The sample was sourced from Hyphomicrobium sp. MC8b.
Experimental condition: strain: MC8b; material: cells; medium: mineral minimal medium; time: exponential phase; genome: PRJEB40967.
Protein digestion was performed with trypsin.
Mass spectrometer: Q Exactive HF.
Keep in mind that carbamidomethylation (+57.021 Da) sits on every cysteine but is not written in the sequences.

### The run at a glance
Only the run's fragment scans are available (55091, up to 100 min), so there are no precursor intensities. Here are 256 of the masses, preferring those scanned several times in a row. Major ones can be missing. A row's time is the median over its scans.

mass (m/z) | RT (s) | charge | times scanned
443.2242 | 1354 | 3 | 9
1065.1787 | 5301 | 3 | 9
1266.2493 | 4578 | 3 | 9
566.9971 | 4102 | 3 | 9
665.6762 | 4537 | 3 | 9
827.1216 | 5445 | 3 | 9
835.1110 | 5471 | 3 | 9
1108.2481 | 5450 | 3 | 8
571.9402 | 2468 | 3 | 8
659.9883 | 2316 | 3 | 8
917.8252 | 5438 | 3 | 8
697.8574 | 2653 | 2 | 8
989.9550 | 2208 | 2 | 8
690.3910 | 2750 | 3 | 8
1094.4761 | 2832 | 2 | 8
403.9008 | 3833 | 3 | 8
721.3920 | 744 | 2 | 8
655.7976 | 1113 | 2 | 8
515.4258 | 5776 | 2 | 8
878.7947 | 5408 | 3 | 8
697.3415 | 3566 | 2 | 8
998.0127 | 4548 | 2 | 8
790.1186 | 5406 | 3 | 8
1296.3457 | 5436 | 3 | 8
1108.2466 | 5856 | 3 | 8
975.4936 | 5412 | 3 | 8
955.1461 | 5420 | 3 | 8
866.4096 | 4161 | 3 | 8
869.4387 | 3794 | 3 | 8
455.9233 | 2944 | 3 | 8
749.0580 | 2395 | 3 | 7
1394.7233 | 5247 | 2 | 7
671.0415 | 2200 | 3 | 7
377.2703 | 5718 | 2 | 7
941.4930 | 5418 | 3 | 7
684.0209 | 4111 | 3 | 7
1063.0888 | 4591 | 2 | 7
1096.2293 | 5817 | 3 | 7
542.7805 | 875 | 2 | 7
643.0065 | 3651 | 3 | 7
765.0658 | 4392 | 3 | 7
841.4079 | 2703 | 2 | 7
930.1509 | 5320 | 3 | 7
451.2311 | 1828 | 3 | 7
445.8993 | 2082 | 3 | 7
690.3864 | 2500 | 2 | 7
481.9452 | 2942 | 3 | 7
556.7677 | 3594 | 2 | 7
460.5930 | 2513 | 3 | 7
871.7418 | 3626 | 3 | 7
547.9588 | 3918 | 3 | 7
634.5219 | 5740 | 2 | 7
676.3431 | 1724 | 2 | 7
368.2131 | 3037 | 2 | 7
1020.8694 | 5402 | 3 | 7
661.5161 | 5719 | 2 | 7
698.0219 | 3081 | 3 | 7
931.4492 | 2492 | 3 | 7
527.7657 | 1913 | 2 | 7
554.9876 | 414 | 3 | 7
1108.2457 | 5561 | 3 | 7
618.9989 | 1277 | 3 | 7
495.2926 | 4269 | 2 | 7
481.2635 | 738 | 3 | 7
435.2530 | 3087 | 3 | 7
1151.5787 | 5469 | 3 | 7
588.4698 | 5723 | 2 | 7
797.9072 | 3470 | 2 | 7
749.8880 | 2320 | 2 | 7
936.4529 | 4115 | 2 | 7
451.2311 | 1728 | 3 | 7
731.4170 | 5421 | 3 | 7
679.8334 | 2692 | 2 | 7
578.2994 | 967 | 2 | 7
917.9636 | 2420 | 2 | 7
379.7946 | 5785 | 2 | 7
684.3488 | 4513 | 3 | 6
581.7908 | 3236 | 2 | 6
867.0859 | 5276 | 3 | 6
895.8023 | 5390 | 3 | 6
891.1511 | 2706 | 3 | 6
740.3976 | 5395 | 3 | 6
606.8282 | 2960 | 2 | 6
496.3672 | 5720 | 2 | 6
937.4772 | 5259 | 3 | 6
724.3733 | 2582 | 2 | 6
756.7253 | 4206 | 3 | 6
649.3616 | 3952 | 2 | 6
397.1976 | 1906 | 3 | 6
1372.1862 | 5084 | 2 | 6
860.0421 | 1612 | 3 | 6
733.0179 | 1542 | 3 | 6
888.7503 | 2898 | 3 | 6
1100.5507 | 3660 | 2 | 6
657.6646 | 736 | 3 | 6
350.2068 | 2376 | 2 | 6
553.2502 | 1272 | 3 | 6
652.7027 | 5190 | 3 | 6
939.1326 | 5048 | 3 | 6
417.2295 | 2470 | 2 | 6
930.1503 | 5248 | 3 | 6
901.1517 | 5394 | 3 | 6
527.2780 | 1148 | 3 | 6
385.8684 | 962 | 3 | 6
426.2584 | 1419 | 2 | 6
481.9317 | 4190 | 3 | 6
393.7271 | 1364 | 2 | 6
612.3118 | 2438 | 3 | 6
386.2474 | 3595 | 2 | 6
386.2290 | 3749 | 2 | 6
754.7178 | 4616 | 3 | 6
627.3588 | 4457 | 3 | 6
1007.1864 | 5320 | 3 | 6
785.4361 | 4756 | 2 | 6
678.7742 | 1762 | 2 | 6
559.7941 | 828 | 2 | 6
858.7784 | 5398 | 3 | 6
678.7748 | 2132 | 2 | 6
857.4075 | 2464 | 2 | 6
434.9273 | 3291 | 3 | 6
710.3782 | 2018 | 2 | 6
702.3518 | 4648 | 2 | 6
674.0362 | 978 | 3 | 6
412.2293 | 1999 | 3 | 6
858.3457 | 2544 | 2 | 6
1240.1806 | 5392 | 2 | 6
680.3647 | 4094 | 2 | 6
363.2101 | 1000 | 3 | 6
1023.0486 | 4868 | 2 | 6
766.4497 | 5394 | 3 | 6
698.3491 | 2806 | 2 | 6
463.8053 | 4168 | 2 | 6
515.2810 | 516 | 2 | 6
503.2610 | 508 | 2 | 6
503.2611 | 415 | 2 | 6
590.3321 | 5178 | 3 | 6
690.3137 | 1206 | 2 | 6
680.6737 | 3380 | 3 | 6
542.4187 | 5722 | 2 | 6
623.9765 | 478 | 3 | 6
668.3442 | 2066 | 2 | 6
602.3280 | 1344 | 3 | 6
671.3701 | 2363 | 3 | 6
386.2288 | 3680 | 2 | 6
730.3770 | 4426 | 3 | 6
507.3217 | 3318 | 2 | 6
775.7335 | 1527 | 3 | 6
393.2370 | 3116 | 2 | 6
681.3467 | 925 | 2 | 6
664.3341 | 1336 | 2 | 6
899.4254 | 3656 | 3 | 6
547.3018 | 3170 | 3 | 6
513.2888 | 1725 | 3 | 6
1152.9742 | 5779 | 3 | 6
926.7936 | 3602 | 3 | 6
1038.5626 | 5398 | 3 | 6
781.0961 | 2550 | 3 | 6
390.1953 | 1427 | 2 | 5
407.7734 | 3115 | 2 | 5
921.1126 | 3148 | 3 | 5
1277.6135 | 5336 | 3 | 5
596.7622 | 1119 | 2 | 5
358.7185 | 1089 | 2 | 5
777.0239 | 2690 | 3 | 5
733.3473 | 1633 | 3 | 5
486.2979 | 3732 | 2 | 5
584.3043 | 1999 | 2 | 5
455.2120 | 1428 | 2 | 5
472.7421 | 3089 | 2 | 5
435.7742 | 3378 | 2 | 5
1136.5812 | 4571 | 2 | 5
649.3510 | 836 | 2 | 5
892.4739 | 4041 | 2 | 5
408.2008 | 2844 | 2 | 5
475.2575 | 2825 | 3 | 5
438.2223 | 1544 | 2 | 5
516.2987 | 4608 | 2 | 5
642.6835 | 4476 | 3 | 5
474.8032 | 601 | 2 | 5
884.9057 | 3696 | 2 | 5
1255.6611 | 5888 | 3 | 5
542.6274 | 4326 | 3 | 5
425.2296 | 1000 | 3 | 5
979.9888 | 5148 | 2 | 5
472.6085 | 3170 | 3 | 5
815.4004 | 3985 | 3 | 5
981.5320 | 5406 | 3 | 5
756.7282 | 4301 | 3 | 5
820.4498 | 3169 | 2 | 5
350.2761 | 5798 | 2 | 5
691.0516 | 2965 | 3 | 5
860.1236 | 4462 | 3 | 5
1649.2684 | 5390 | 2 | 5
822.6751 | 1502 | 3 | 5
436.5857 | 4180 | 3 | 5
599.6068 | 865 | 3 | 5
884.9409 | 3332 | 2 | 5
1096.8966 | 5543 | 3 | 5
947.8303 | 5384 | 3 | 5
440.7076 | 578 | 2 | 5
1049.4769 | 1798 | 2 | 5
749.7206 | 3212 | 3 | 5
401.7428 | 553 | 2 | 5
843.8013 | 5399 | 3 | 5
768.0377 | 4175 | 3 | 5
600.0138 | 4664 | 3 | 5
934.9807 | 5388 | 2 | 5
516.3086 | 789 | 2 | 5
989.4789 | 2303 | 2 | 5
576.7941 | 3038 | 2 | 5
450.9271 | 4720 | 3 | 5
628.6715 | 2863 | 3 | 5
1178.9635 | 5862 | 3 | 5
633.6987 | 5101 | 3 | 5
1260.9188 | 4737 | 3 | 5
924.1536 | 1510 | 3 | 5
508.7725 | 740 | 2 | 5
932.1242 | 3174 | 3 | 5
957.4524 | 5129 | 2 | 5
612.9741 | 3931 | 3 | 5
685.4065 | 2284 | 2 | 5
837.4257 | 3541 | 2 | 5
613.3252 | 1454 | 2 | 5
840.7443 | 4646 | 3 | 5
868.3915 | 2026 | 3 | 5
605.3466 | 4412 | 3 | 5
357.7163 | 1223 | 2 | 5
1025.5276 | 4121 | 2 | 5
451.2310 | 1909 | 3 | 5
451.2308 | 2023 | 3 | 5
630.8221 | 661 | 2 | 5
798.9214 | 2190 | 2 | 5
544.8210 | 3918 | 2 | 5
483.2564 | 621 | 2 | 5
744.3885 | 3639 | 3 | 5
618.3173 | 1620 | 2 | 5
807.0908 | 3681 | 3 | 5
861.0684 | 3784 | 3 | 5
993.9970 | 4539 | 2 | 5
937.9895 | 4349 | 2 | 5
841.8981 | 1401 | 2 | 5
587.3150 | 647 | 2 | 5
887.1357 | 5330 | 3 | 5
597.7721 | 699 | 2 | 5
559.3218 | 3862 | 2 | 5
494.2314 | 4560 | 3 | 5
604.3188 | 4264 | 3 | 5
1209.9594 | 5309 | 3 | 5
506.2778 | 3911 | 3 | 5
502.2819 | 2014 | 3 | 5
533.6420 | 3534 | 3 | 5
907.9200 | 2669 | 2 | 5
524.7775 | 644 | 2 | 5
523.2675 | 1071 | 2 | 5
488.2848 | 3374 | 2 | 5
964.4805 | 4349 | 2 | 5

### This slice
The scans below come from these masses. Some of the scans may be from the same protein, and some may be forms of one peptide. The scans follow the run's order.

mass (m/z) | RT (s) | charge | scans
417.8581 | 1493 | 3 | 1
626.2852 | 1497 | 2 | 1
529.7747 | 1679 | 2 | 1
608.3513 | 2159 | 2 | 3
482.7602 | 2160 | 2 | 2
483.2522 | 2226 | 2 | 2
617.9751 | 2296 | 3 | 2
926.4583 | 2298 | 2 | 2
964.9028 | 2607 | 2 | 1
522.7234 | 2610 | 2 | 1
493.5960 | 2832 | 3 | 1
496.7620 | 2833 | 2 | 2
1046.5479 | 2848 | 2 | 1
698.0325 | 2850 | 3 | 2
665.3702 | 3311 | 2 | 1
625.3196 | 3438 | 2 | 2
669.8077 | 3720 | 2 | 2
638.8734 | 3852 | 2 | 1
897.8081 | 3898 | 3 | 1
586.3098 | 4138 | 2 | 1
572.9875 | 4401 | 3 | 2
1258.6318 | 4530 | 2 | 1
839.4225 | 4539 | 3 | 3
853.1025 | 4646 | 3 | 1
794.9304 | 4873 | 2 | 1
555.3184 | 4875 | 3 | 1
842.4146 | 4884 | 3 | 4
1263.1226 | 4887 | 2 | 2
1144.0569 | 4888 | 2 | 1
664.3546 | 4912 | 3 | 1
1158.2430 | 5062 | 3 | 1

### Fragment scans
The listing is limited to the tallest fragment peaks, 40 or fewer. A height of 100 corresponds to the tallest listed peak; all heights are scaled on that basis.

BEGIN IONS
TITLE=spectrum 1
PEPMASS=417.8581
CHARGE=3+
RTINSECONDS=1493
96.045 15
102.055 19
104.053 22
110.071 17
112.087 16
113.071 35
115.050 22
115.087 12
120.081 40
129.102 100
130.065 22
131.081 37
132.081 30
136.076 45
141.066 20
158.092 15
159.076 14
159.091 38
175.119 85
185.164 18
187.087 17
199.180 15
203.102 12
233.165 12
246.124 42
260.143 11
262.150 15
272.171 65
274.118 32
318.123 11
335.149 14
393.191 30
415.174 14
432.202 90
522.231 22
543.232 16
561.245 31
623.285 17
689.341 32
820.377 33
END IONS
Peak labels:
y1 175.119
y2 335.149
y3 432.202
y4 561.245
y5 689.341
b2 159.076
y1-NH3 158.092
y2-NH3 318.123
y3-NH3 415.174
y4-H2O 543.232
b2-H2O 141.066
a2 131.081
internal SW-CO 246.124
internal MK 260.143
internal SW 274.118
E immonium 102.055
M immonium 104.053
R-NH3 immonium 112.087
W immonium 159.091
Candidate: GTSWMKEPCR, 0.99
Protein: PqqA peptide cyclase (pqqE, N0B324, Hyphomicrobium denitrificans)

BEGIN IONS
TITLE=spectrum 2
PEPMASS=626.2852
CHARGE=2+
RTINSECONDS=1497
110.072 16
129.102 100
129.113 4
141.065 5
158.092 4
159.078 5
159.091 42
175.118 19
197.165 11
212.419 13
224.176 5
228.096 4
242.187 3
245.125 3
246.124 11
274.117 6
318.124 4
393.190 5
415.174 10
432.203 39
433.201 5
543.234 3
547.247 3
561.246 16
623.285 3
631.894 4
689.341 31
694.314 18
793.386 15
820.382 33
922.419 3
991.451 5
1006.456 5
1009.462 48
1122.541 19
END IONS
Same neutral mass as scan 1, in a different charge state and at about the same time. The peaks in common include scan 1's b2, y1, y3, y4 and y5.
Peak labels:
y1 175.118
y3 432.203
y4 561.246
y5 689.341
y7 1006.456
y8(2+) 547.247
b2 159.078
b7 820.382
y1-NH3 158.092
y2-NH3 318.124
y3-NH3 415.174
y4-H2O 543.234
b2-H2O 141.065
b3-H2O 228.096
internal SW-CO 246.124
internal SW 274.117
R immonium 129.113
W immonium 159.091
Candidate: GTSWMKEPCR, 0.99
Protein: PqqA peptide cyclase (pqqE, N0B324, Hyphomicrobium denitrificans)

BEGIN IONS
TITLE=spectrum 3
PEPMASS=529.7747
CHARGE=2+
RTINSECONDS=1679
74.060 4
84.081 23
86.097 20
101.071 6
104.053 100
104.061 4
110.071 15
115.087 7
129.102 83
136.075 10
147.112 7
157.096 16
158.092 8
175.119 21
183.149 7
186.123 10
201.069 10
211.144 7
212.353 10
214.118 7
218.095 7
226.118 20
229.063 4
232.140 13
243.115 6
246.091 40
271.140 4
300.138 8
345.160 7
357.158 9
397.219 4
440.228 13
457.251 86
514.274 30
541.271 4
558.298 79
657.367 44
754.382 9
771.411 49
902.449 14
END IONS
Peak labels:
y1 175.119
y2 232.140
y4 457.251
y5 558.298
y6 657.367
y7 771.411
y8 902.449
b2 157.096
y1-NH3 158.092
y4-NH3 440.228
y5-NH3 541.271
y5-NH3(2+) 271.140
y7-NH3 754.382
a2 129.102
internal NV-CO 186.123
internal NV 214.118
internal MN-CO 218.095
internal PQ 226.118
internal MN 246.091
internal VMN 345.160
T immonium 74.060
Q immonium 101.071
M immonium 104.053
Candidate: GVMNVTPQGR, 0.99
Protein: a variant or close relative of PqqA peptide cyclase (pqqE, N0B324, Hyphomicrobium denitrificans)

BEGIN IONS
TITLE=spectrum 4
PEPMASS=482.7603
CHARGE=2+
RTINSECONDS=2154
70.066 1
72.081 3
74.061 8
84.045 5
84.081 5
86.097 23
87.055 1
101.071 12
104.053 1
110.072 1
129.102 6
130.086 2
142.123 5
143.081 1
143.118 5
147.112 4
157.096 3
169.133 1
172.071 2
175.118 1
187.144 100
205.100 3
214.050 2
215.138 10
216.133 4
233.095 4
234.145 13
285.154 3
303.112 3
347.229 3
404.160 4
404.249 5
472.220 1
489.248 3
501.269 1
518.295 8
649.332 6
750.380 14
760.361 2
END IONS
Peak labels:
y1 147.112
y2 234.145
y3 347.229
y4 404.249
y5 518.295
y6 649.332
y7 750.380
b2 215.138
y1-H2O 129.102
y1-NH3 130.086
y2-H2O 216.133
y5-NH3 501.269
a1 74.061
a2 187.144
internal NG 172.071
internal TM-CO 205.100
internal TM 233.095
internal NGL 285.154
internal MNG 303.112
internal TMNG 404.160
K-NH3 immonium 84.081
L/I immonium 86.097
N immonium 87.055
M immonium 104.053
Candidate: TLTMNGLSK, 0.99
Protein: aspartate transaminase (SAMN04488557_0821, A0A1I7MZB9, Hyphomicrobium facile)

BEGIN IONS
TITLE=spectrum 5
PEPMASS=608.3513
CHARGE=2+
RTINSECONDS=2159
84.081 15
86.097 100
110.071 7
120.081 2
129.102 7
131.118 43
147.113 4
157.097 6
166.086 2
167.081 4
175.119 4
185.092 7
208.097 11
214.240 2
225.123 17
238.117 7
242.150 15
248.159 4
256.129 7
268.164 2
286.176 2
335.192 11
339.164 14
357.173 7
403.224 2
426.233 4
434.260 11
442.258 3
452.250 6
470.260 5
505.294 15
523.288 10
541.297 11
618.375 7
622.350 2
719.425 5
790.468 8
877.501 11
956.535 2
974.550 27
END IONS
Peak labels:
y1 147.113
y2 248.159
y3 335.192
y4 434.260
y5 505.294
y6 618.375
y7 719.425
y8 790.468
y9 877.501
y10 974.550
b2 242.150
b4 426.233
y1-H2O 129.102
y10-H2O 956.535
b2-NH3 225.123
internal PS-CO 157.097
internal PS-H2O 167.081
internal PS 185.092
internal PSA-H2O 238.117
internal PSA 256.129
internal ATI-H2O 268.164
internal ATI 286.176
internal PSAT 357.173
internal PSATI 470.260
internal PSATIA 541.297
K-NH3 immonium 84.081
L/I immonium 86.097
Candidate: IQPSATIAVSTK, 0.99
Protein: a variant or close relative of aspartate transaminase (SAMN04488557_0821, A0A1I7MZB9, Hyphomicrobium facile)

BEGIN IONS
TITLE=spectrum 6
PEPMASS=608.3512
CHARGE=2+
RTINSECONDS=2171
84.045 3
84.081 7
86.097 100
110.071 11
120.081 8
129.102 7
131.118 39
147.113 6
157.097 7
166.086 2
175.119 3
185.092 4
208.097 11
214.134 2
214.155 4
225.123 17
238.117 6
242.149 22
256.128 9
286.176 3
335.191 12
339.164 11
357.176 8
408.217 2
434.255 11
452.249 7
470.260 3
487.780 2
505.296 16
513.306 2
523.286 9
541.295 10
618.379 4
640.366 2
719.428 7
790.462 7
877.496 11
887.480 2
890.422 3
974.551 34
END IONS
The same precursor as scan 5 and at about the same time. Shared peaks include that scan's y3, y4, y5, y6, y7, y8, y9 and y10.
Peak labels:
y1 147.113
y3 335.191
y4 434.255
y5 505.296
y6 618.379
y7 719.428
y8 790.462
y9 877.496
y10 974.551
y10(2+) 487.780
b2 242.149
y1-H2O 129.102
b2-NH3 225.123
a2 214.155
internal PS-CO 157.097
internal PS 185.092
internal PSA-H2O 238.117
internal PSA 256.128
internal ATI 286.176
internal PSAT 357.176
internal PSATI 470.260
internal PSATIA 541.295
Q-NH3 immonium 84.045
K-NH3 immonium 84.081
L/I immonium 86.097
Candidate: IQPSATIAVSTK, 0.99
Protein: a variant or close relative of aspartate transaminase (SAMN04488557_0821, A0A1I7MZB9, Hyphomicrobium facile)

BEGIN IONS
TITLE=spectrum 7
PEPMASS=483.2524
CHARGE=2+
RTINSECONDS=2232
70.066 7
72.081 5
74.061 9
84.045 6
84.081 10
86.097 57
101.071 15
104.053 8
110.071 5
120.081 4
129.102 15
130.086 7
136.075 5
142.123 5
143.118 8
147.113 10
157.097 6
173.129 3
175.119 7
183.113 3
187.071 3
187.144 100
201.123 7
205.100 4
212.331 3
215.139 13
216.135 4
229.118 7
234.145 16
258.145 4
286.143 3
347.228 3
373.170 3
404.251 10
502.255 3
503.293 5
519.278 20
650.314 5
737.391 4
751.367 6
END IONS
Against scan 4, this peptide measures about 0.98 Da heavier. The peaks in common include that scan's b2, y1, y2, y3 and y4. Shifted by that mass: scan 4's y5 to 519.278, y6 to 650.314, y7 to 751.367.
Peak labels:
y1 147.113
y2 234.145
y3 347.228
y4 404.251
y5 519.278
y6 650.314
y7 751.367
b2 215.139
y1-H2O 129.102
y1-NH3 130.086
y2-H2O 216.135
y5-NH3 502.255
a1 74.061
a2 187.144
internal LS-CO 173.129
internal LS-H2O 183.113
internal LS 201.123
internal GLS 258.145
internal N[Deamidated]GLS 373.170
K-NH3 immonium 84.081
L/I immonium 86.097
M immonium 104.053
Candidate: TLTMN[Deamidated]GLSK, 0.99
Protein: aspartate transaminase (SAMN04488557_0821, A0A1I7MZB9, Hyphomicrobium facile)

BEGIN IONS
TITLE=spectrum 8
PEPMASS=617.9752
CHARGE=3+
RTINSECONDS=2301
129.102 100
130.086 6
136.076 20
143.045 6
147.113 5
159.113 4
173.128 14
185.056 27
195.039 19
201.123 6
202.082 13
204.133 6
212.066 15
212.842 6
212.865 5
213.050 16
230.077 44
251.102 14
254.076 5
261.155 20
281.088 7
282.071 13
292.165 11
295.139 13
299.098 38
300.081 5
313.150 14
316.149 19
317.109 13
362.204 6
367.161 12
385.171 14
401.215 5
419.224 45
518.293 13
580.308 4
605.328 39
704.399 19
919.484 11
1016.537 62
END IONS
Peak labels:
y1 147.113
y2 204.133
y3 261.155
y4 362.204
y5 419.224
y6 518.293
y7 605.328
y8 704.399
y10 919.484
y11 1016.537
b2 230.077
b3 317.109
y1-H2O 129.102
y1-NH3 130.086
y5-H2O 401.215
b2-H2O 212.066
b2-NH3 213.050
b3-H2O 299.098
b3-NH3 300.081
a2 202.082
internal SL-CO 173.128
internal SL 201.123
internal YK 292.165
internal PSQ-H2O 295.139
internal PSQ 313.150
internal SLD 316.149
Y immonium 136.076
Candidate: DNSLDYKPSQVSVGTGGK, 0.99
Protein: a variant or close relative of aspartate transaminase (SAMN04488557_0821, A0A1I7MZB9, Hyphomicrobium facile)

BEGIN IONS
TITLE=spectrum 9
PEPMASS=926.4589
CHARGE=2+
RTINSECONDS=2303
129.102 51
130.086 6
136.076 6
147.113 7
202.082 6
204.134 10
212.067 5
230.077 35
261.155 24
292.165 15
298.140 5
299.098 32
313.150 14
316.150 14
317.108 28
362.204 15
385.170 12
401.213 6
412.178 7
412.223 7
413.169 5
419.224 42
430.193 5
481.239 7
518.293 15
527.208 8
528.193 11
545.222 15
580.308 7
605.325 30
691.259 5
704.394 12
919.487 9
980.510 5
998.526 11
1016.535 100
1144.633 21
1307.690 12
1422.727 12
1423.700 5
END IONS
The same neutral mass as scan 8, in a different charge state and at about the same time. Shared peaks include scan 8's y3, y4, y5, y6, y7, y8, y10 and y11.
Peak labels:
y1 147.113
y2 204.134
y3 261.155
y4 362.204
y5 419.224
y6 518.293
y7 605.325
y8 704.394
y10 919.487
y11 1016.535
y12 1144.633
y13 1307.690
y14 1422.727
b2 230.077
b3 317.108
b4 430.193
b5 545.222
y1-H2O 129.102
y1-NH3 130.086
y5-H2O 401.213
y11-H2O 998.526
b2-H2O 212.067
b3-H2O 299.098
b4-H2O 412.178
b4-NH3 413.169
b5-H2O 527.208
b5-NH3 528.193
b6-NH3 691.259
a2 202.082
internal YK 292.165
internal SLD-H2O 298.140
internal PSQ 313.150
internal SLD 316.150
Y immonium 136.076
Candidate: DNSLDYKPSQVSVGTGGK, 0.99
Protein: a variant or close relative of aspartate transaminase (SAMN04488557_0821, A0A1I7MZB9, Hyphomicrobium facile)

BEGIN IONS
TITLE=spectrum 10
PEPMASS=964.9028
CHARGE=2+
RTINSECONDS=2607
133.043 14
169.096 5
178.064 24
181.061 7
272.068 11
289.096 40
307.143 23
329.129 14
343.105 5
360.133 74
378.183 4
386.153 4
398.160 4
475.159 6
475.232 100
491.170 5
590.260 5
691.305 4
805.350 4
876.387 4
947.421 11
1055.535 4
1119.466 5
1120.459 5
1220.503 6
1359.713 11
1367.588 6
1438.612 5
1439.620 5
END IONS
Peak labels:
y2 307.143
y3 378.183
y4 475.232
y5 590.260
y6 691.305
y7 805.350
y8 876.387
y9 947.421
y11 1119.466
y12 1220.503
y13 1367.588
y14 1438.612
b2 289.096
b3 360.133
b4 491.170
b2-NH3 272.068
b3-NH3 343.105
a1 133.043
internal PA 169.096
internal PAC 329.129
y14 isotope 1439.620
Candidate: CQAMAFTGDAANTDPACK, 0.99
Protein: PqqA peptide cyclase (pqqE, N0B324, Hyphomicrobium denitrificans)

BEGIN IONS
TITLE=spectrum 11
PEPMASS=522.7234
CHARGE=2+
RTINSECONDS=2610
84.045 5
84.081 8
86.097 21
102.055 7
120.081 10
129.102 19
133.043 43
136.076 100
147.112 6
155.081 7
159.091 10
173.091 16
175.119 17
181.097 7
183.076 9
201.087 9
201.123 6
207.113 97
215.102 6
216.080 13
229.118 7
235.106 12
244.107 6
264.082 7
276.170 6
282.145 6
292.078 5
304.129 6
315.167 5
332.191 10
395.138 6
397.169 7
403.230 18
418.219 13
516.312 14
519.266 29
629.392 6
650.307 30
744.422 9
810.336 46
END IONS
Peak labels:
y1 175.119
y3 418.219
y4 519.266
y5 650.307
y6 810.336
b2 235.106
b3 395.138
a2 207.113
internal GW 244.107
internal CM-CO 264.082
internal CM 292.078
C(cam) immonium 133.043
Y immonium 136.076
W immonium 159.091
Candidate: AYCMTGWR, 0.99
Protein: aspartate transaminase (SAMN04488557_0821, A0A1I7MZB9, Hyphomicrobium facile)

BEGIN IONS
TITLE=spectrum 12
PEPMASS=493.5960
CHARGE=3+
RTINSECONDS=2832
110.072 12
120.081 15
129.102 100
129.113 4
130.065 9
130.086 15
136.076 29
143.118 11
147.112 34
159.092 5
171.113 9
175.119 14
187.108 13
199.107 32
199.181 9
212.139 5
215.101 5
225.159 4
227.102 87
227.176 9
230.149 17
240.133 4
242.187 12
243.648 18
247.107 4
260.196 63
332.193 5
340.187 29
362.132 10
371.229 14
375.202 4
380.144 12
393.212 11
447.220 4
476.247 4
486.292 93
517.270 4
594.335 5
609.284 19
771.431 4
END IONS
Peak labels:
y1 147.112
y2 260.196
y4 486.292
y4(2+) 243.648
b2 230.149
b3 393.212
b5 609.284
y1-H2O 129.102
y1-NH3 130.086
y2-H2O 242.187
y3-H2O 371.229
b2-H2O 212.139
b3-H2O 375.202
b4-H2O 476.247
internal GI-CO 143.118
internal GI 171.113
internal DV-CO 187.108
internal PE-CO 199.107
internal DV 215.101
internal PE 227.102
internal IPE 340.187
internal YTD-H2O 362.132
internal YTD 380.144
Y immonium 136.076
Candidate: TKYTDVDGIPELK, 0.99
Protein: aspartate transaminase (SAMN04488557_0821, A0A1I7MZB9, Hyphomicrobium facile)

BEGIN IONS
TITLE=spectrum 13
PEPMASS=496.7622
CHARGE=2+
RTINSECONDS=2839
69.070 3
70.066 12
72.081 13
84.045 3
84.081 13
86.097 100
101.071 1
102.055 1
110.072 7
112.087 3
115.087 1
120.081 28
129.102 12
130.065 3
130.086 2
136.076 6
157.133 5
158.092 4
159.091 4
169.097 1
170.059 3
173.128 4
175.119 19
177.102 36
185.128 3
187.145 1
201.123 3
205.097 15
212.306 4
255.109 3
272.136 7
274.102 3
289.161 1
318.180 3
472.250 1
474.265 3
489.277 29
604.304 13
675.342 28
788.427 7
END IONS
Peak labels:
y1 175.119
y2 289.161
y4 489.277
y5 604.304
y6 675.342
y7 788.427
b2 205.097
b3 318.180
y1-NH3 158.092
y2-NH3 272.136
y4-NH3 472.250
a2 177.102
internal IA-CO 157.133
internal SL-CO 173.128
internal IA 185.128
internal SL 201.123
internal ADS 274.102
L/I immonium 86.097
R-NH3 immonium 112.087
F immonium 120.081
Candidate: GFIADSLNR, 0.99
Protein: a variant or close relative of aspartate transaminase (SAMN04488557_0821, A0A1I7MZB9, Hyphomicrobium facile)

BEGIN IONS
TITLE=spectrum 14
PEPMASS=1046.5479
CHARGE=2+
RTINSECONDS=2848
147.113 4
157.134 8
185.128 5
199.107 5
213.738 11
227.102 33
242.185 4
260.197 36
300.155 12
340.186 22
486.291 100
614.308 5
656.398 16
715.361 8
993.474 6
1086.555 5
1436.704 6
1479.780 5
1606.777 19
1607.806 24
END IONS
Compared with scan 12, the neutral mass is about 613.32 Da heavier. The peaks in common include that scan's y1, y2 and y4.
Peak labels:
y1 147.113
y2 260.197
y4 486.291
y6 656.398
y10 1086.555
b2 185.128
b3 300.155
b6 614.308
b7 715.361
b13 1436.704
b15 1606.777
y2-H2O 242.185
a2 157.134
internal PE-CO 199.107
internal PE 227.102
internal IPE 340.186
Candidate: ALDEGKTKYTDVDGIPELK, 0.99
Protein: aspartate transaminase (SAMN04488557_0821, A0A1I7MZB9, Hyphomicrobium facile)

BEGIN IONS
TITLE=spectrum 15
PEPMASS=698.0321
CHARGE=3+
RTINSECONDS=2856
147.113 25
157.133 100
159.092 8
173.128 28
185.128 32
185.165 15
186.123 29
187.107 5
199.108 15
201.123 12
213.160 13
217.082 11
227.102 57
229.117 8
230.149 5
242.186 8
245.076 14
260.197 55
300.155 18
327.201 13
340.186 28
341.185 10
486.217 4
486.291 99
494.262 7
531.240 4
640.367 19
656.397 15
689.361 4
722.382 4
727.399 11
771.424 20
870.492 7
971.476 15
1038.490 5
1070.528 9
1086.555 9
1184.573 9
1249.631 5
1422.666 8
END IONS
Same neutral mass as scan 14, at another charge and at about the same time. Shared peaks include that scan's b2, b3, y1, y2, y4 and y6.
Peak labels:
y1 147.113
y2 260.197
y4 486.291
y6 656.397
y7 771.424
y8 870.492
y11 1249.631
y12(2+) 689.361
b2 185.128
b3 300.155
b5 486.217
y2-H2O 242.186
a2 157.133
internal GK 186.123
internal PE-CO 199.108
internal LD-CO 201.123
internal TD 217.082
internal PE 227.102
internal LD 229.117
internal KT 230.149
internal DE 245.076
internal IPE 340.186
internal TKYT 494.262
Candidate: ALDEGKTKYTDVDGIPELK, 0.99
Protein: aspartate transaminase (SAMN04488557_0821, A0A1I7MZB9, Hyphomicrobium facile)

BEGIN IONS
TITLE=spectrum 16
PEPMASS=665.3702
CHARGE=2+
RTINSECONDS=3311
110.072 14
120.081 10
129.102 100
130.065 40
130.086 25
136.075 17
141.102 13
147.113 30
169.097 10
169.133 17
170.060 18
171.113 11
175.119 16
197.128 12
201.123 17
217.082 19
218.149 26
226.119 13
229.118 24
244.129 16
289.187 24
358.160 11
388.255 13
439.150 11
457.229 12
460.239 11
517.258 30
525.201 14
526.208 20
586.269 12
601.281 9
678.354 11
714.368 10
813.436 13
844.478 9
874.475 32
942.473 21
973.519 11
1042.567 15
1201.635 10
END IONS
Peak labels:
y1 147.113
y2 218.149
y3 289.187
y4 388.255
y8 844.478
y9 973.519
y11 1201.635
b2 244.129
b5 601.281
b6 714.368
b7 813.436
b8 942.473
y1-H2O 129.102
y1-NH3 130.086
y2-NH3 201.123
b2-H2O 226.119
internal DLE 358.160
internal EDIV 457.229
Candidate: KDLEDIVEVAAK, 0.99
Protein: PqqA peptide cyclase (pqqE, N0B324, Hyphomicrobium denitrificans)

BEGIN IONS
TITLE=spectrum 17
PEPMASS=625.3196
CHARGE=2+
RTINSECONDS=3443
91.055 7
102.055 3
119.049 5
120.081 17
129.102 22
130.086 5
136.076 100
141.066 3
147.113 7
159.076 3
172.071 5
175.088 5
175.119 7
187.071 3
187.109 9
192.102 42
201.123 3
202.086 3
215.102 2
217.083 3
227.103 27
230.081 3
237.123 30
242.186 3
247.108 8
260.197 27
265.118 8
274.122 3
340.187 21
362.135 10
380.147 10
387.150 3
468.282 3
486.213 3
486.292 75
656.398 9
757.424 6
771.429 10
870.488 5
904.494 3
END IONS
Relative to scan 12, the neutral mass is about 229.14 Da lighter. The peaks in common include scan 12's y1, y2 and y4. Moved by the same mass: that scan's b5 to 380.147 (b3 here).
Peak labels:
y1 147.113
y2 260.197
y4 486.292
y6 656.398
y7 771.429
y8 870.488
b2 265.118
b3 380.147
y1-H2O 129.102
y1-NH3 130.086
y2-H2O 242.186
y4-H2O 468.282
b2-H2O 247.108
b3-H2O 362.135
a2 237.123
internal DV-CO 187.109
internal DV 215.102
internal TD 217.083
internal PE 227.103
internal IPE 340.187
internal DVDG 387.150
E immonium 102.055
Y immonium 136.076
Candidate: YTDVDGIPELK, 0.99
Protein: aspartate transaminase (SAMN04488557_0821, A0A1I7MZB9, Hyphomicrobium facile)

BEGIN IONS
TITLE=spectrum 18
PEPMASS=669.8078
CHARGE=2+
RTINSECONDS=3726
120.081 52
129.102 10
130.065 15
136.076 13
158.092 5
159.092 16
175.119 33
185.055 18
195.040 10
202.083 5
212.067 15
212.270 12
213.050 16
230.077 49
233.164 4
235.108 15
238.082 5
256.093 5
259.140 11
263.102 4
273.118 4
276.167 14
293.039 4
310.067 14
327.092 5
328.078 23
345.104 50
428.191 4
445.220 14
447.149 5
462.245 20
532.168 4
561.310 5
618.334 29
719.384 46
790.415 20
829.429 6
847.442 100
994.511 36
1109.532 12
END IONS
Peak labels:
y1 175.119
y2 276.167
y3 462.245
y4 561.310
y5 618.334
y6 719.384
y7 790.415
y8 847.442
y9 994.511
y10 1109.532
b2 230.077
b3 345.104
y1-NH3 158.092
y2-NH3 259.140
y3-NH3 445.220
y8-H2O 829.429
b2-H2O 212.067
b2-NH3 213.050
b3-H2O 327.092
b3-NH3 328.078
b5-NH3 532.168
a2 202.083
internal DF-CO 235.108
internal DF 263.102
F immonium 120.081
W immonium 159.092
Candidate: DNDFGATGVWTR, 0.99

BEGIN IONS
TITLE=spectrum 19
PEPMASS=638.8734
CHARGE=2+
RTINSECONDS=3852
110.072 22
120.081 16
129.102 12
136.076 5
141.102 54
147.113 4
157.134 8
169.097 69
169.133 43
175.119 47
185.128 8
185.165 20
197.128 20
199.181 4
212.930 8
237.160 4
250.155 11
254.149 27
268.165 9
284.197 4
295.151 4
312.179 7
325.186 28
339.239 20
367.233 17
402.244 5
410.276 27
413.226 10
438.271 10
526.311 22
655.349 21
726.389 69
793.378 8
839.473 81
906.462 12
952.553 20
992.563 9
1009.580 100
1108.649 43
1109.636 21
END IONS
Peak labels:
y1 175.119
y2 312.179
y3 413.226
y4 526.311
y5 655.349
y6 726.389
y7 839.473
y8 952.553
y9 1009.580
y10 1108.649
b2 169.097
b3 268.165
b4 325.186
b5 438.271
y2-NH3 295.151
b3-H2O 250.155
a2 141.102
a5 410.276
internal LA-CO 157.134
internal PV-CO 169.133
internal LA 185.128
internal PV 197.128
internal PVG 254.149
internal GLL 284.197
internal PVGL 367.233
H immonium 110.072
Candidate: APVGLLAELTHR, 0.99
Protein: PqqA peptide cyclase (pqqE, N0B324, Hyphomicrobium denitrificans)

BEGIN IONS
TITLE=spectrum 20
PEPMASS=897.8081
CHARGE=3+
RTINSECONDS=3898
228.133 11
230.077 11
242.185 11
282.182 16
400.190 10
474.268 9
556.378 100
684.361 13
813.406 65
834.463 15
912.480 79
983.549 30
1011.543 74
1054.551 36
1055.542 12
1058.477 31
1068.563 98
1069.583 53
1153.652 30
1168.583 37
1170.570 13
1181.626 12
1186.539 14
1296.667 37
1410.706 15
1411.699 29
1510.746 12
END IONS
Peak labels: none
Candidate: no confident match

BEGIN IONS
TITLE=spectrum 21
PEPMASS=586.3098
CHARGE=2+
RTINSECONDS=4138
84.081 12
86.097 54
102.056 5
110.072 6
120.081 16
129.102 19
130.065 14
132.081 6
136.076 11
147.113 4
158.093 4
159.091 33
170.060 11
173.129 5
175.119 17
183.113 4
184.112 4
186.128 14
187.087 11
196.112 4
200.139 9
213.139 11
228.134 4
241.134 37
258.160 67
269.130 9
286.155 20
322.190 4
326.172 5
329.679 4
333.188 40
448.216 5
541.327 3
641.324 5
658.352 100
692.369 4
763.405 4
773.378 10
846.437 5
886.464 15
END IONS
Peak labels:
y1 175.119
y3 333.188
y4 448.216
y6 658.352
y6(2+) 329.679
y7 773.378
y8 886.464
b2 286.155
y1-NH3 158.093
y6-NH3 641.324
a2 258.160
internal IDP 326.172
L/I immonium 86.097
W immonium 159.091
Candidate: WVIDPIDGTR, 0.99
Protein: Histidinol-phosphatase (HYPDE_36853, N0B9Y9, Hyphomicrobium denitrificans)

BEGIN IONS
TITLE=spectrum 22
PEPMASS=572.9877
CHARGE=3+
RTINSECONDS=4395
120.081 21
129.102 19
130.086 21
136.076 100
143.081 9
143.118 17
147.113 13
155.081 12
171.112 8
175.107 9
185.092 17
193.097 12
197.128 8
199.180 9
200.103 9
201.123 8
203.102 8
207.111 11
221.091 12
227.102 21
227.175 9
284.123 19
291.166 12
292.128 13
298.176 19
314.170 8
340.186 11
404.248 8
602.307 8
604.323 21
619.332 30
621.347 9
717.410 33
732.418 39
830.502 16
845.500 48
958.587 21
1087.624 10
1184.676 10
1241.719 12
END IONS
Peak labels:
y1 147.113
y5 619.332
y6 732.418
y7 845.500
y9 1087.624
y10 1184.676
y11(2+) 621.347
b2 171.112
y1-H2O 129.102
y1-NH3 130.086
y5-NH3 602.307
a2 143.118
internal AA 143.081
internal GP 155.081
internal GY-CO 193.097
internal LI-CO 199.180
internal AAG 200.103
internal GY 221.091
internal LI 227.175
internal GYA 292.128
internal PE[Methyl]V 340.186
Y immonium 136.076
Candidate: LGYAAGPE[Methyl]VLINAMRK, 0.55
Protein: aspartate transaminase (SAMN04488557_0821, A0A1I7MZB9, Hyphomicrobium facile), if the peptide is right

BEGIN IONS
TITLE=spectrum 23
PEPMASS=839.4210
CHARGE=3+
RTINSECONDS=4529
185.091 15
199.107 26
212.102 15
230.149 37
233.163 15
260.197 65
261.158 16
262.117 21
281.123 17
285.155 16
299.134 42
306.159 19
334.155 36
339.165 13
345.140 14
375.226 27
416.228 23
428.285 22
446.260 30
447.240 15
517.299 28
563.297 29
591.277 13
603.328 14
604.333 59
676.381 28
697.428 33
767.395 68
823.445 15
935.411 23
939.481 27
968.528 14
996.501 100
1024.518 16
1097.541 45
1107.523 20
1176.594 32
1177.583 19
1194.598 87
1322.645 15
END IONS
Peak labels:
y2 260.197
y3 375.226
y4 446.260
y5 517.299
y6 604.333
y7 767.395
y9 939.481
y10 996.501
y11 1097.541
y12 1194.598
b2 230.149
b3 416.228
b4 563.297
b5 676.381
b6 823.445
b8 1024.518
b11 1322.645
y12-H2O 1176.594
y12-NH3 1177.583
internal SP 185.091
internal PT 199.107
internal NP 212.102
internal FI-CO 233.163
internal FI 261.158
internal FN 262.117
internal NSP-H2O 281.123
internal NSP 299.134
internal WF-CO 306.159
internal WF 334.155
internal SAAD 345.140
internal WFI 447.240
internal PTGTAY 591.277
Candidate: TKWFIFNSPSNPTGTAYSAADLK, 0.99
Protein: aspartate transaminase (SAMN04488557_0821, A0A1I7MZB9, Hyphomicrobium facile)

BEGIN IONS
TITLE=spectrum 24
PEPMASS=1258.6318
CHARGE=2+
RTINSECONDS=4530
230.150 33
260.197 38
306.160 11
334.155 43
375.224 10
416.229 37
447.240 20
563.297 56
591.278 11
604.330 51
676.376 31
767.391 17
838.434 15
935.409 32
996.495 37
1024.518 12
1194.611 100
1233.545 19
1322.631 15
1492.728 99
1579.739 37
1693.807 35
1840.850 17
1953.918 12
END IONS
The same neutral mass as scan 23, at another charge and at about the same time. Shared peaks include scan 23's b8, b11, y2, y3, y6, y7, y10 and y12.
Peak labels:
y2 260.197
y3 375.224
y6 604.330
y7 767.391
y8 838.434
y10 996.495
y12 1194.611
y15 1492.728
y16 1579.739
y17 1693.807
y18 1840.850
y19 1953.918
b2 230.150
b3 416.229
b4 563.297
b5 676.376
b8 1024.518
b11 1322.631
internal WF-CO 306.160
internal WF 334.155
internal WFI 447.240
internal PTGTAY 591.278
Candidate: TKWFIFNSPSNPTGTAYSAADLK, 0.99
Protein: aspartate transaminase (SAMN04488557_0821, A0A1I7MZB9, Hyphomicrobium facile)

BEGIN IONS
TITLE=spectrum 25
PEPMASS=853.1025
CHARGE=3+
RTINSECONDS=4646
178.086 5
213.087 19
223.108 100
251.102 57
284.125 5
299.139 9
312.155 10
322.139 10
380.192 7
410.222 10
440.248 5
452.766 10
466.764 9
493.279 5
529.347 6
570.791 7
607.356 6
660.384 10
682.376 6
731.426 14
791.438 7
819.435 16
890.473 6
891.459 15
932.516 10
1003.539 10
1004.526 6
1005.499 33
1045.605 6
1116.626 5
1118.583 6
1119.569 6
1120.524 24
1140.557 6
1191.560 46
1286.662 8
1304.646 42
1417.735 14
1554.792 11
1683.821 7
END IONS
Peak labels:
y4 529.347
y5 660.384
y6 731.426
y7 891.459
y8 1005.499
y9 1120.524
y10 1191.560
y11 1304.646
y12 1417.735
y13 1554.792
y14 1683.821
y19(2+) 1118.583
b2 251.102
b3 322.139
b10 1140.557
b10(2+) 570.791
y17-H2O(2+) 1003.539
a2 223.108
internal PD 213.087
internal APD 284.125
internal PDV 312.155
internal LEH 380.192
internal PDVK 440.248
internal LEHI 493.279
internal PDVKLE 682.376
Candidate: SYAPDVKLEHILADNCAMQLIR, 0.99

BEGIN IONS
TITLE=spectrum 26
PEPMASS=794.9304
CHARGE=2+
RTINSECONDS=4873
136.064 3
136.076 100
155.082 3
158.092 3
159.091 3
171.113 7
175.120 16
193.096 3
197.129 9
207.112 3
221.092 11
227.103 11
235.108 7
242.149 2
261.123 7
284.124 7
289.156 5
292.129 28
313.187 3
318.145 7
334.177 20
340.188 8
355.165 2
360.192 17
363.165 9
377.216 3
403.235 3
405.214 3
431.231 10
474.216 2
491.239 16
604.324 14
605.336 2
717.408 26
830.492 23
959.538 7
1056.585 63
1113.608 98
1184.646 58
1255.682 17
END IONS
Peak labels:
y1 175.120
y4 491.239
y5 604.324
y6 717.408
y8 959.538
y9 1056.585
y10 1113.608
y11 1184.646
y12 1255.682
b2 171.113
b3 334.177
b4 405.214
y1-NH3 158.092
y4-NH3 474.216
a4 377.216
internal GP 155.082
internal GY-CO 193.096
internal YA-CO 207.112
internal GY 221.092
internal YA 235.108
internal GYA 292.129
internal PE[Methyl]V 340.188
internal GYAA 363.165
Y immonium 136.076
Candidate: LGYAAGPE[Methyl]VLINAMR, 0.35
Protein: aspartate transaminase (SAMN04488557_0821, A0A1I7MZB9, Hyphomicrobium facile), if the peptide is right

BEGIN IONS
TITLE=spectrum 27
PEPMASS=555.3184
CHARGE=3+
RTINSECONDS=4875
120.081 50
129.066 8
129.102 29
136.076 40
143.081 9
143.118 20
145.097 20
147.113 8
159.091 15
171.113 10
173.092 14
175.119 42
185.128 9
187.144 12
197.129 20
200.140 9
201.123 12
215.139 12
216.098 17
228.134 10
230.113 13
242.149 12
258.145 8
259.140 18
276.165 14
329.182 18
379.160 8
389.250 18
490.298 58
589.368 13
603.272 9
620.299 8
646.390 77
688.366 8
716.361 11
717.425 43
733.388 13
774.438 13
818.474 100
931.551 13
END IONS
Peak labels:
y1 175.119
y2 276.165
y3 389.250
y4 490.298
y5 589.368
y6 646.390
y7 717.425
y8 818.474
y9 931.551
b2 129.066
b3 242.149
b6 620.299
b7 733.388
y2-NH3 259.140
b6-NH3 603.272
b7-NH3 716.361
internal GL-CO 143.118
internal TA-CO 145.097
internal GL 171.113
internal TA 173.092
internal IT-CO 187.144
internal IT-H2O 197.129
internal NL-CO 200.140
internal VT 201.123
internal IT 215.139
internal TN 216.098
internal NL 228.134
internal TAG 230.113
internal GVT 258.145
internal TNL 329.182
internal YTN 379.160
Y immonium 136.076
Candidate: AGLYTNLITAGVTLTR, 0.99
Protein: PqqA peptide cyclase (pqqE, N0B324, Hyphomicrobium denitrificans)

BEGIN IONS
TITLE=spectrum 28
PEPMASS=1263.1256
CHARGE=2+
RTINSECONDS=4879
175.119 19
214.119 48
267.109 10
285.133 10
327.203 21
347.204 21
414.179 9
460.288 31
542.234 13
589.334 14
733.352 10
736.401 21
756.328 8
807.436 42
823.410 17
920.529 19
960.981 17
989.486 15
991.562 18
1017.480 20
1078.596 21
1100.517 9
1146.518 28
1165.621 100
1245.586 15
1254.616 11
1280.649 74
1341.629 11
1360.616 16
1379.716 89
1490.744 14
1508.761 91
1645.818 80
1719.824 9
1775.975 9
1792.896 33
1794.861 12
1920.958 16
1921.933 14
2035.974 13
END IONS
Peak labels:
y1 175.119
y3 347.204
y4 460.288
y5 589.334
y6 736.401
y7 807.436
y8 920.529
y9 991.562
y10 1078.596
y11 1165.621
y12 1280.649
y13 1379.716
y14 1508.761
y15 1645.818
y15(2+) 823.410
y16 1792.896
y18 1920.958
y18(2+) 960.981
y19 2035.974
b2 214.119
b3 327.203
b7 733.352
b9 1017.480
b10 1146.518
b11 1245.586
b12 1360.616
y14-H2O 1490.744
a9 989.486
precursor-NH3(2+) 1254.616
internal HE 267.109
internal FH 285.133
internal FHE 414.179
Candidate: VNLYDGAFHEVDSSAIAFEIATR, 0.99

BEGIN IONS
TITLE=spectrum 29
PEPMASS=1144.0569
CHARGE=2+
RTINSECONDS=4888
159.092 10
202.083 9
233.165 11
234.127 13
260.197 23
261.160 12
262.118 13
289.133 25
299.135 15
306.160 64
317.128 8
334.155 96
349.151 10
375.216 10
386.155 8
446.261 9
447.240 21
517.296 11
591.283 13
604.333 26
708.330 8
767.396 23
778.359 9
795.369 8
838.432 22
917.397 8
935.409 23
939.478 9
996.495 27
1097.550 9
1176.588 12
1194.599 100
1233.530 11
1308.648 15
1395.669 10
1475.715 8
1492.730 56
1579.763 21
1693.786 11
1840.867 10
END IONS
Compared with scan 23, the neutral mass is about 229.14 Da lighter. Shared peaks include that scan's y4, y5, y6, y7, y9, y10, y11 and y12. Moved by the same mass: that scan's b4 to 334.155 (b2 here), b5 to 447.240 (b3 here).
Peak labels:
y2 260.197
y4 446.261
y5 517.296
y6 604.333
y7 767.396
y8 838.432
y9 939.478
y10 996.495
y11 1097.550
y12 1194.599
y13 1308.648
y14 1395.669
y15 1492.730
y16 1579.763
y17 1693.786
y18 1840.867
b2 334.155
b3 447.240
y12-H2O 1176.588
y15-NH3 1475.715
b6-NH3 778.359
a2 306.160
internal NS 202.083
internal FI-CO 233.165
internal FI 261.160
internal FN 262.118
internal NSP 299.135
internal FNS 349.151
W immonium 159.092
Candidate: WFIFNSPSNPTGTAYSAADLK, 0.99
Protein: aspartate transaminase (SAMN04488557_0821, A0A1I7MZB9, Hyphomicrobium facile)

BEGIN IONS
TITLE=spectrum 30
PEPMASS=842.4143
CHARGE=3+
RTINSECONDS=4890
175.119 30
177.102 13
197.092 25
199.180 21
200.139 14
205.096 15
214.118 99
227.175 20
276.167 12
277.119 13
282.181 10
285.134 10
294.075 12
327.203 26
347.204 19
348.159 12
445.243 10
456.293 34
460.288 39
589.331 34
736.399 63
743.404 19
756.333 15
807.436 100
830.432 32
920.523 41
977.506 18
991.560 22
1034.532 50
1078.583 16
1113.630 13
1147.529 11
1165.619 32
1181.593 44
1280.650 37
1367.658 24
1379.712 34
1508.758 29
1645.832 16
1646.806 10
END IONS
Same neutral mass as scan 28, at another charge and at about the same time. Recurring here: that scan's y8, y9, y10, y11, y12, y13, y14 and y15.
Peak labels:
y1 175.119
y2 276.167
y3 347.204
y4 460.288
y5 589.331
y6 736.399
y7 807.436
y8 920.523
y9 991.560
y10 1078.583
y11 1165.619
y12 1280.650
y13 1379.712
y14 1508.758
y15 1645.832
b2 214.118
b3 327.203
b2-NH3 197.092
internal FE 277.119
internal FH 285.134
Candidate: VNLYDGAFHEVDSSAIAFEIATR, 0.99

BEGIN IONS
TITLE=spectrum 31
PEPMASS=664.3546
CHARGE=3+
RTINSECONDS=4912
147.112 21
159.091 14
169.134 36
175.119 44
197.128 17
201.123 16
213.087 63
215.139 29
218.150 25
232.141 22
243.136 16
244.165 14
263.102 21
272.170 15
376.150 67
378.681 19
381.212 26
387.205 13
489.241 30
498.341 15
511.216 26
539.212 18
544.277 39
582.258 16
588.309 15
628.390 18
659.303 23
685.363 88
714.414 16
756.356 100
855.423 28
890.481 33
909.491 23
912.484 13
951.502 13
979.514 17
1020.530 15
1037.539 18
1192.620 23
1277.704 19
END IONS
Peak labels:
y1 147.112
y2 218.150
y3 381.212
y4 544.277
y5 659.303
y6 756.356
y6(2+) 378.681
y7 855.423
b6 628.390
b8 890.481
b9 1037.539
y2-NH3 201.123
b9-NH3 1020.530
internal PDY 376.150
internal GVMV 387.205
internal PDYY 539.212
Candidate: LKGVMVFDFVVPDYYAK, 0.90
Protein: PqqA peptide cyclase (pqqE, N0B324, Hyphomicrobium denitrificans)

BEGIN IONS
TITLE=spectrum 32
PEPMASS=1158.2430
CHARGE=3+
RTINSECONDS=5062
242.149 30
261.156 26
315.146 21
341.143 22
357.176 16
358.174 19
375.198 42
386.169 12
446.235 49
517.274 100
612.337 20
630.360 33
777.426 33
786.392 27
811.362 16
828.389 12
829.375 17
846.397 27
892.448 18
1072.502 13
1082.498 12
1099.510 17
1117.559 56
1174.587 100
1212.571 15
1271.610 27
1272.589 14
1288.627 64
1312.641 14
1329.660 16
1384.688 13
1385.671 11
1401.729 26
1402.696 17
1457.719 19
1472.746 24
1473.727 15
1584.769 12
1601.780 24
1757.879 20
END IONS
Peak labels:
y2 261.156
y3 375.198
y4 446.235
y5 517.274
y6 630.360
y7 777.426
y8 892.448
y10 1117.559
y11 1174.587
y12 1288.627
y13 1401.729
y14 1472.746
y15 1601.780
y17 1757.879
b2 242.149
b8 846.397
b13 1329.660
b14 1457.719
y3-NH3 358.174
y12-NH3 1271.610
y13-NH3 1384.688
y15-NH3 1584.769
b8-H2O 828.389
b8-NH3 829.375
b11-H2O 1099.510
b12-H2O 1212.571
b13-NH3 1312.641
internal QW 315.146
internal PQD 341.143
internal AGVE 357.176
internal SNPS 386.169
internal PSSIVQ 612.337
Candidate: LQSQSTSNPSSIVQWAGVEALNGPQDFIAANNK at M+1, 0.99
Protein: aspartate transaminase (SAMN04488557_0821, A0A1I7MZB9, Hyphomicrobium facile)

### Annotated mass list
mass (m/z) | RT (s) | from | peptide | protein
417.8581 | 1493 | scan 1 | GTSWMKEPCR | pqqE
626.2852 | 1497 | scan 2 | GTSWMKEPCR | pqqE
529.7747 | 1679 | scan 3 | GVMNVTPQGR | a variant or close relative of pqqE
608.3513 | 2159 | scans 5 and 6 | IQPSATIAVSTK | a variant or close relative of aspartate transaminase (A0A1I7MZB9)
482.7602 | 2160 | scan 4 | TLTMNGLSK | aspartate transaminase (A0A1I7MZB9)
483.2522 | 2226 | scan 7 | TLTMN[Deamidated]GLSK | aspartate transaminase (A0A1I7MZB9)
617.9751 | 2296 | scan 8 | DNSLDYKPSQVSVGTGGK | a variant or close relative of aspartate transaminase (A0A1I7MZB9)
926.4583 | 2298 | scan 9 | DNSLDYKPSQVSVGTGGK | a variant or close relative of aspartate transaminase (A0A1I7MZB9)
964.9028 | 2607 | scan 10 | CQAMAFTGDAANTDPACK | pqqE
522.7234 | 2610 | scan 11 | AYCMTGWR | aspartate transaminase (A0A1I7MZB9)
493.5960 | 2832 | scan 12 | TKYTDVDGIPELK | aspartate transaminase (A0A1I7MZB9)
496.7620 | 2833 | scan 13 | GFIADSLNR | a variant or close relative of aspartate transaminase (A0A1I7MZB9)
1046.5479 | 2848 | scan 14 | ALDEGKTKYTDVDGIPELK | aspartate transaminase (A0A1I7MZB9)
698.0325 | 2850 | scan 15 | ALDEGKTKYTDVDGIPELK | aspartate transaminase (A0A1I7MZB9)
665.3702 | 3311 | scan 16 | KDLEDIVEVAAK | pqqE
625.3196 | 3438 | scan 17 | YTDVDGIPELK | aspartate transaminase (A0A1I7MZB9)
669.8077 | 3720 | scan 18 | DNDFGATGVWTR | -
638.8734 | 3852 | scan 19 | APVGLLAELTHR | pqqE
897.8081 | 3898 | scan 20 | unknown | -
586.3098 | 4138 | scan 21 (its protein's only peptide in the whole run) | WVIDPIDGTR | Histidinol-phosphatase (N0B9Y9) (rests on one peptide)
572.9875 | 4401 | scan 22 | LGYAAGPE[Methyl]VLINAMRK (uncertain) | aspartate transaminase (A0A1I7MZB9), if the peptide is right
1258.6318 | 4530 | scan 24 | TKWFIFNSPSNPTGTAYSAADLK | aspartate transaminase (A0A1I7MZB9)
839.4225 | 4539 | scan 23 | TKWFIFNSPSNPTGTAYSAADLK | aspartate transaminase (A0A1I7MZB9)
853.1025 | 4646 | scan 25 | SYAPDVKLEHILADNCAMQLIR | -
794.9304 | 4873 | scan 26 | LGYAAGPE[Methyl]VLINAMR (only a guess) | aspartate transaminase (A0A1I7MZB9), if the peptide is right
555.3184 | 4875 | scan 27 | AGLYTNLITAGVTLTR | pqqE
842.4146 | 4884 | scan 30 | VNLYDGAFHEVDSSAIAFEIATR | -
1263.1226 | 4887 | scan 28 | VNLYDGAFHEVDSSAIAFEIATR | -
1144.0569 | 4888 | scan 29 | WFIFNSPSNPTGTAYSAADLK | aspartate transaminase (A0A1I7MZB9)
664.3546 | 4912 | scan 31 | LKGVMVFDFVVPDYYAK | pqqE
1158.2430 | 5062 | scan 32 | LQSQSTSNPSSIVQWAGVEALNGPQDFIAANNK at M+1 | aspartate transaminase (A0A1I7MZB9)

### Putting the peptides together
- Scans 1, 2, 3, 10, 16, 19, 27 and 31: 7 peptides of PqqA peptide cyclase (pqqE, N0B324, Hyphomicrobium denitrificans) or of its close relatives.
- Scans 4, 5, 6, 7, 8, 9, 11, 12, 13, 14, 15, 17, 23, 24, 29 and 32: 11 peptides of aspartate transaminase (SAMN04488557_0821, A0A1I7MZB9, Hyphomicrobium facile) or of its close relatives. Scans 22 and 26 may belong here too.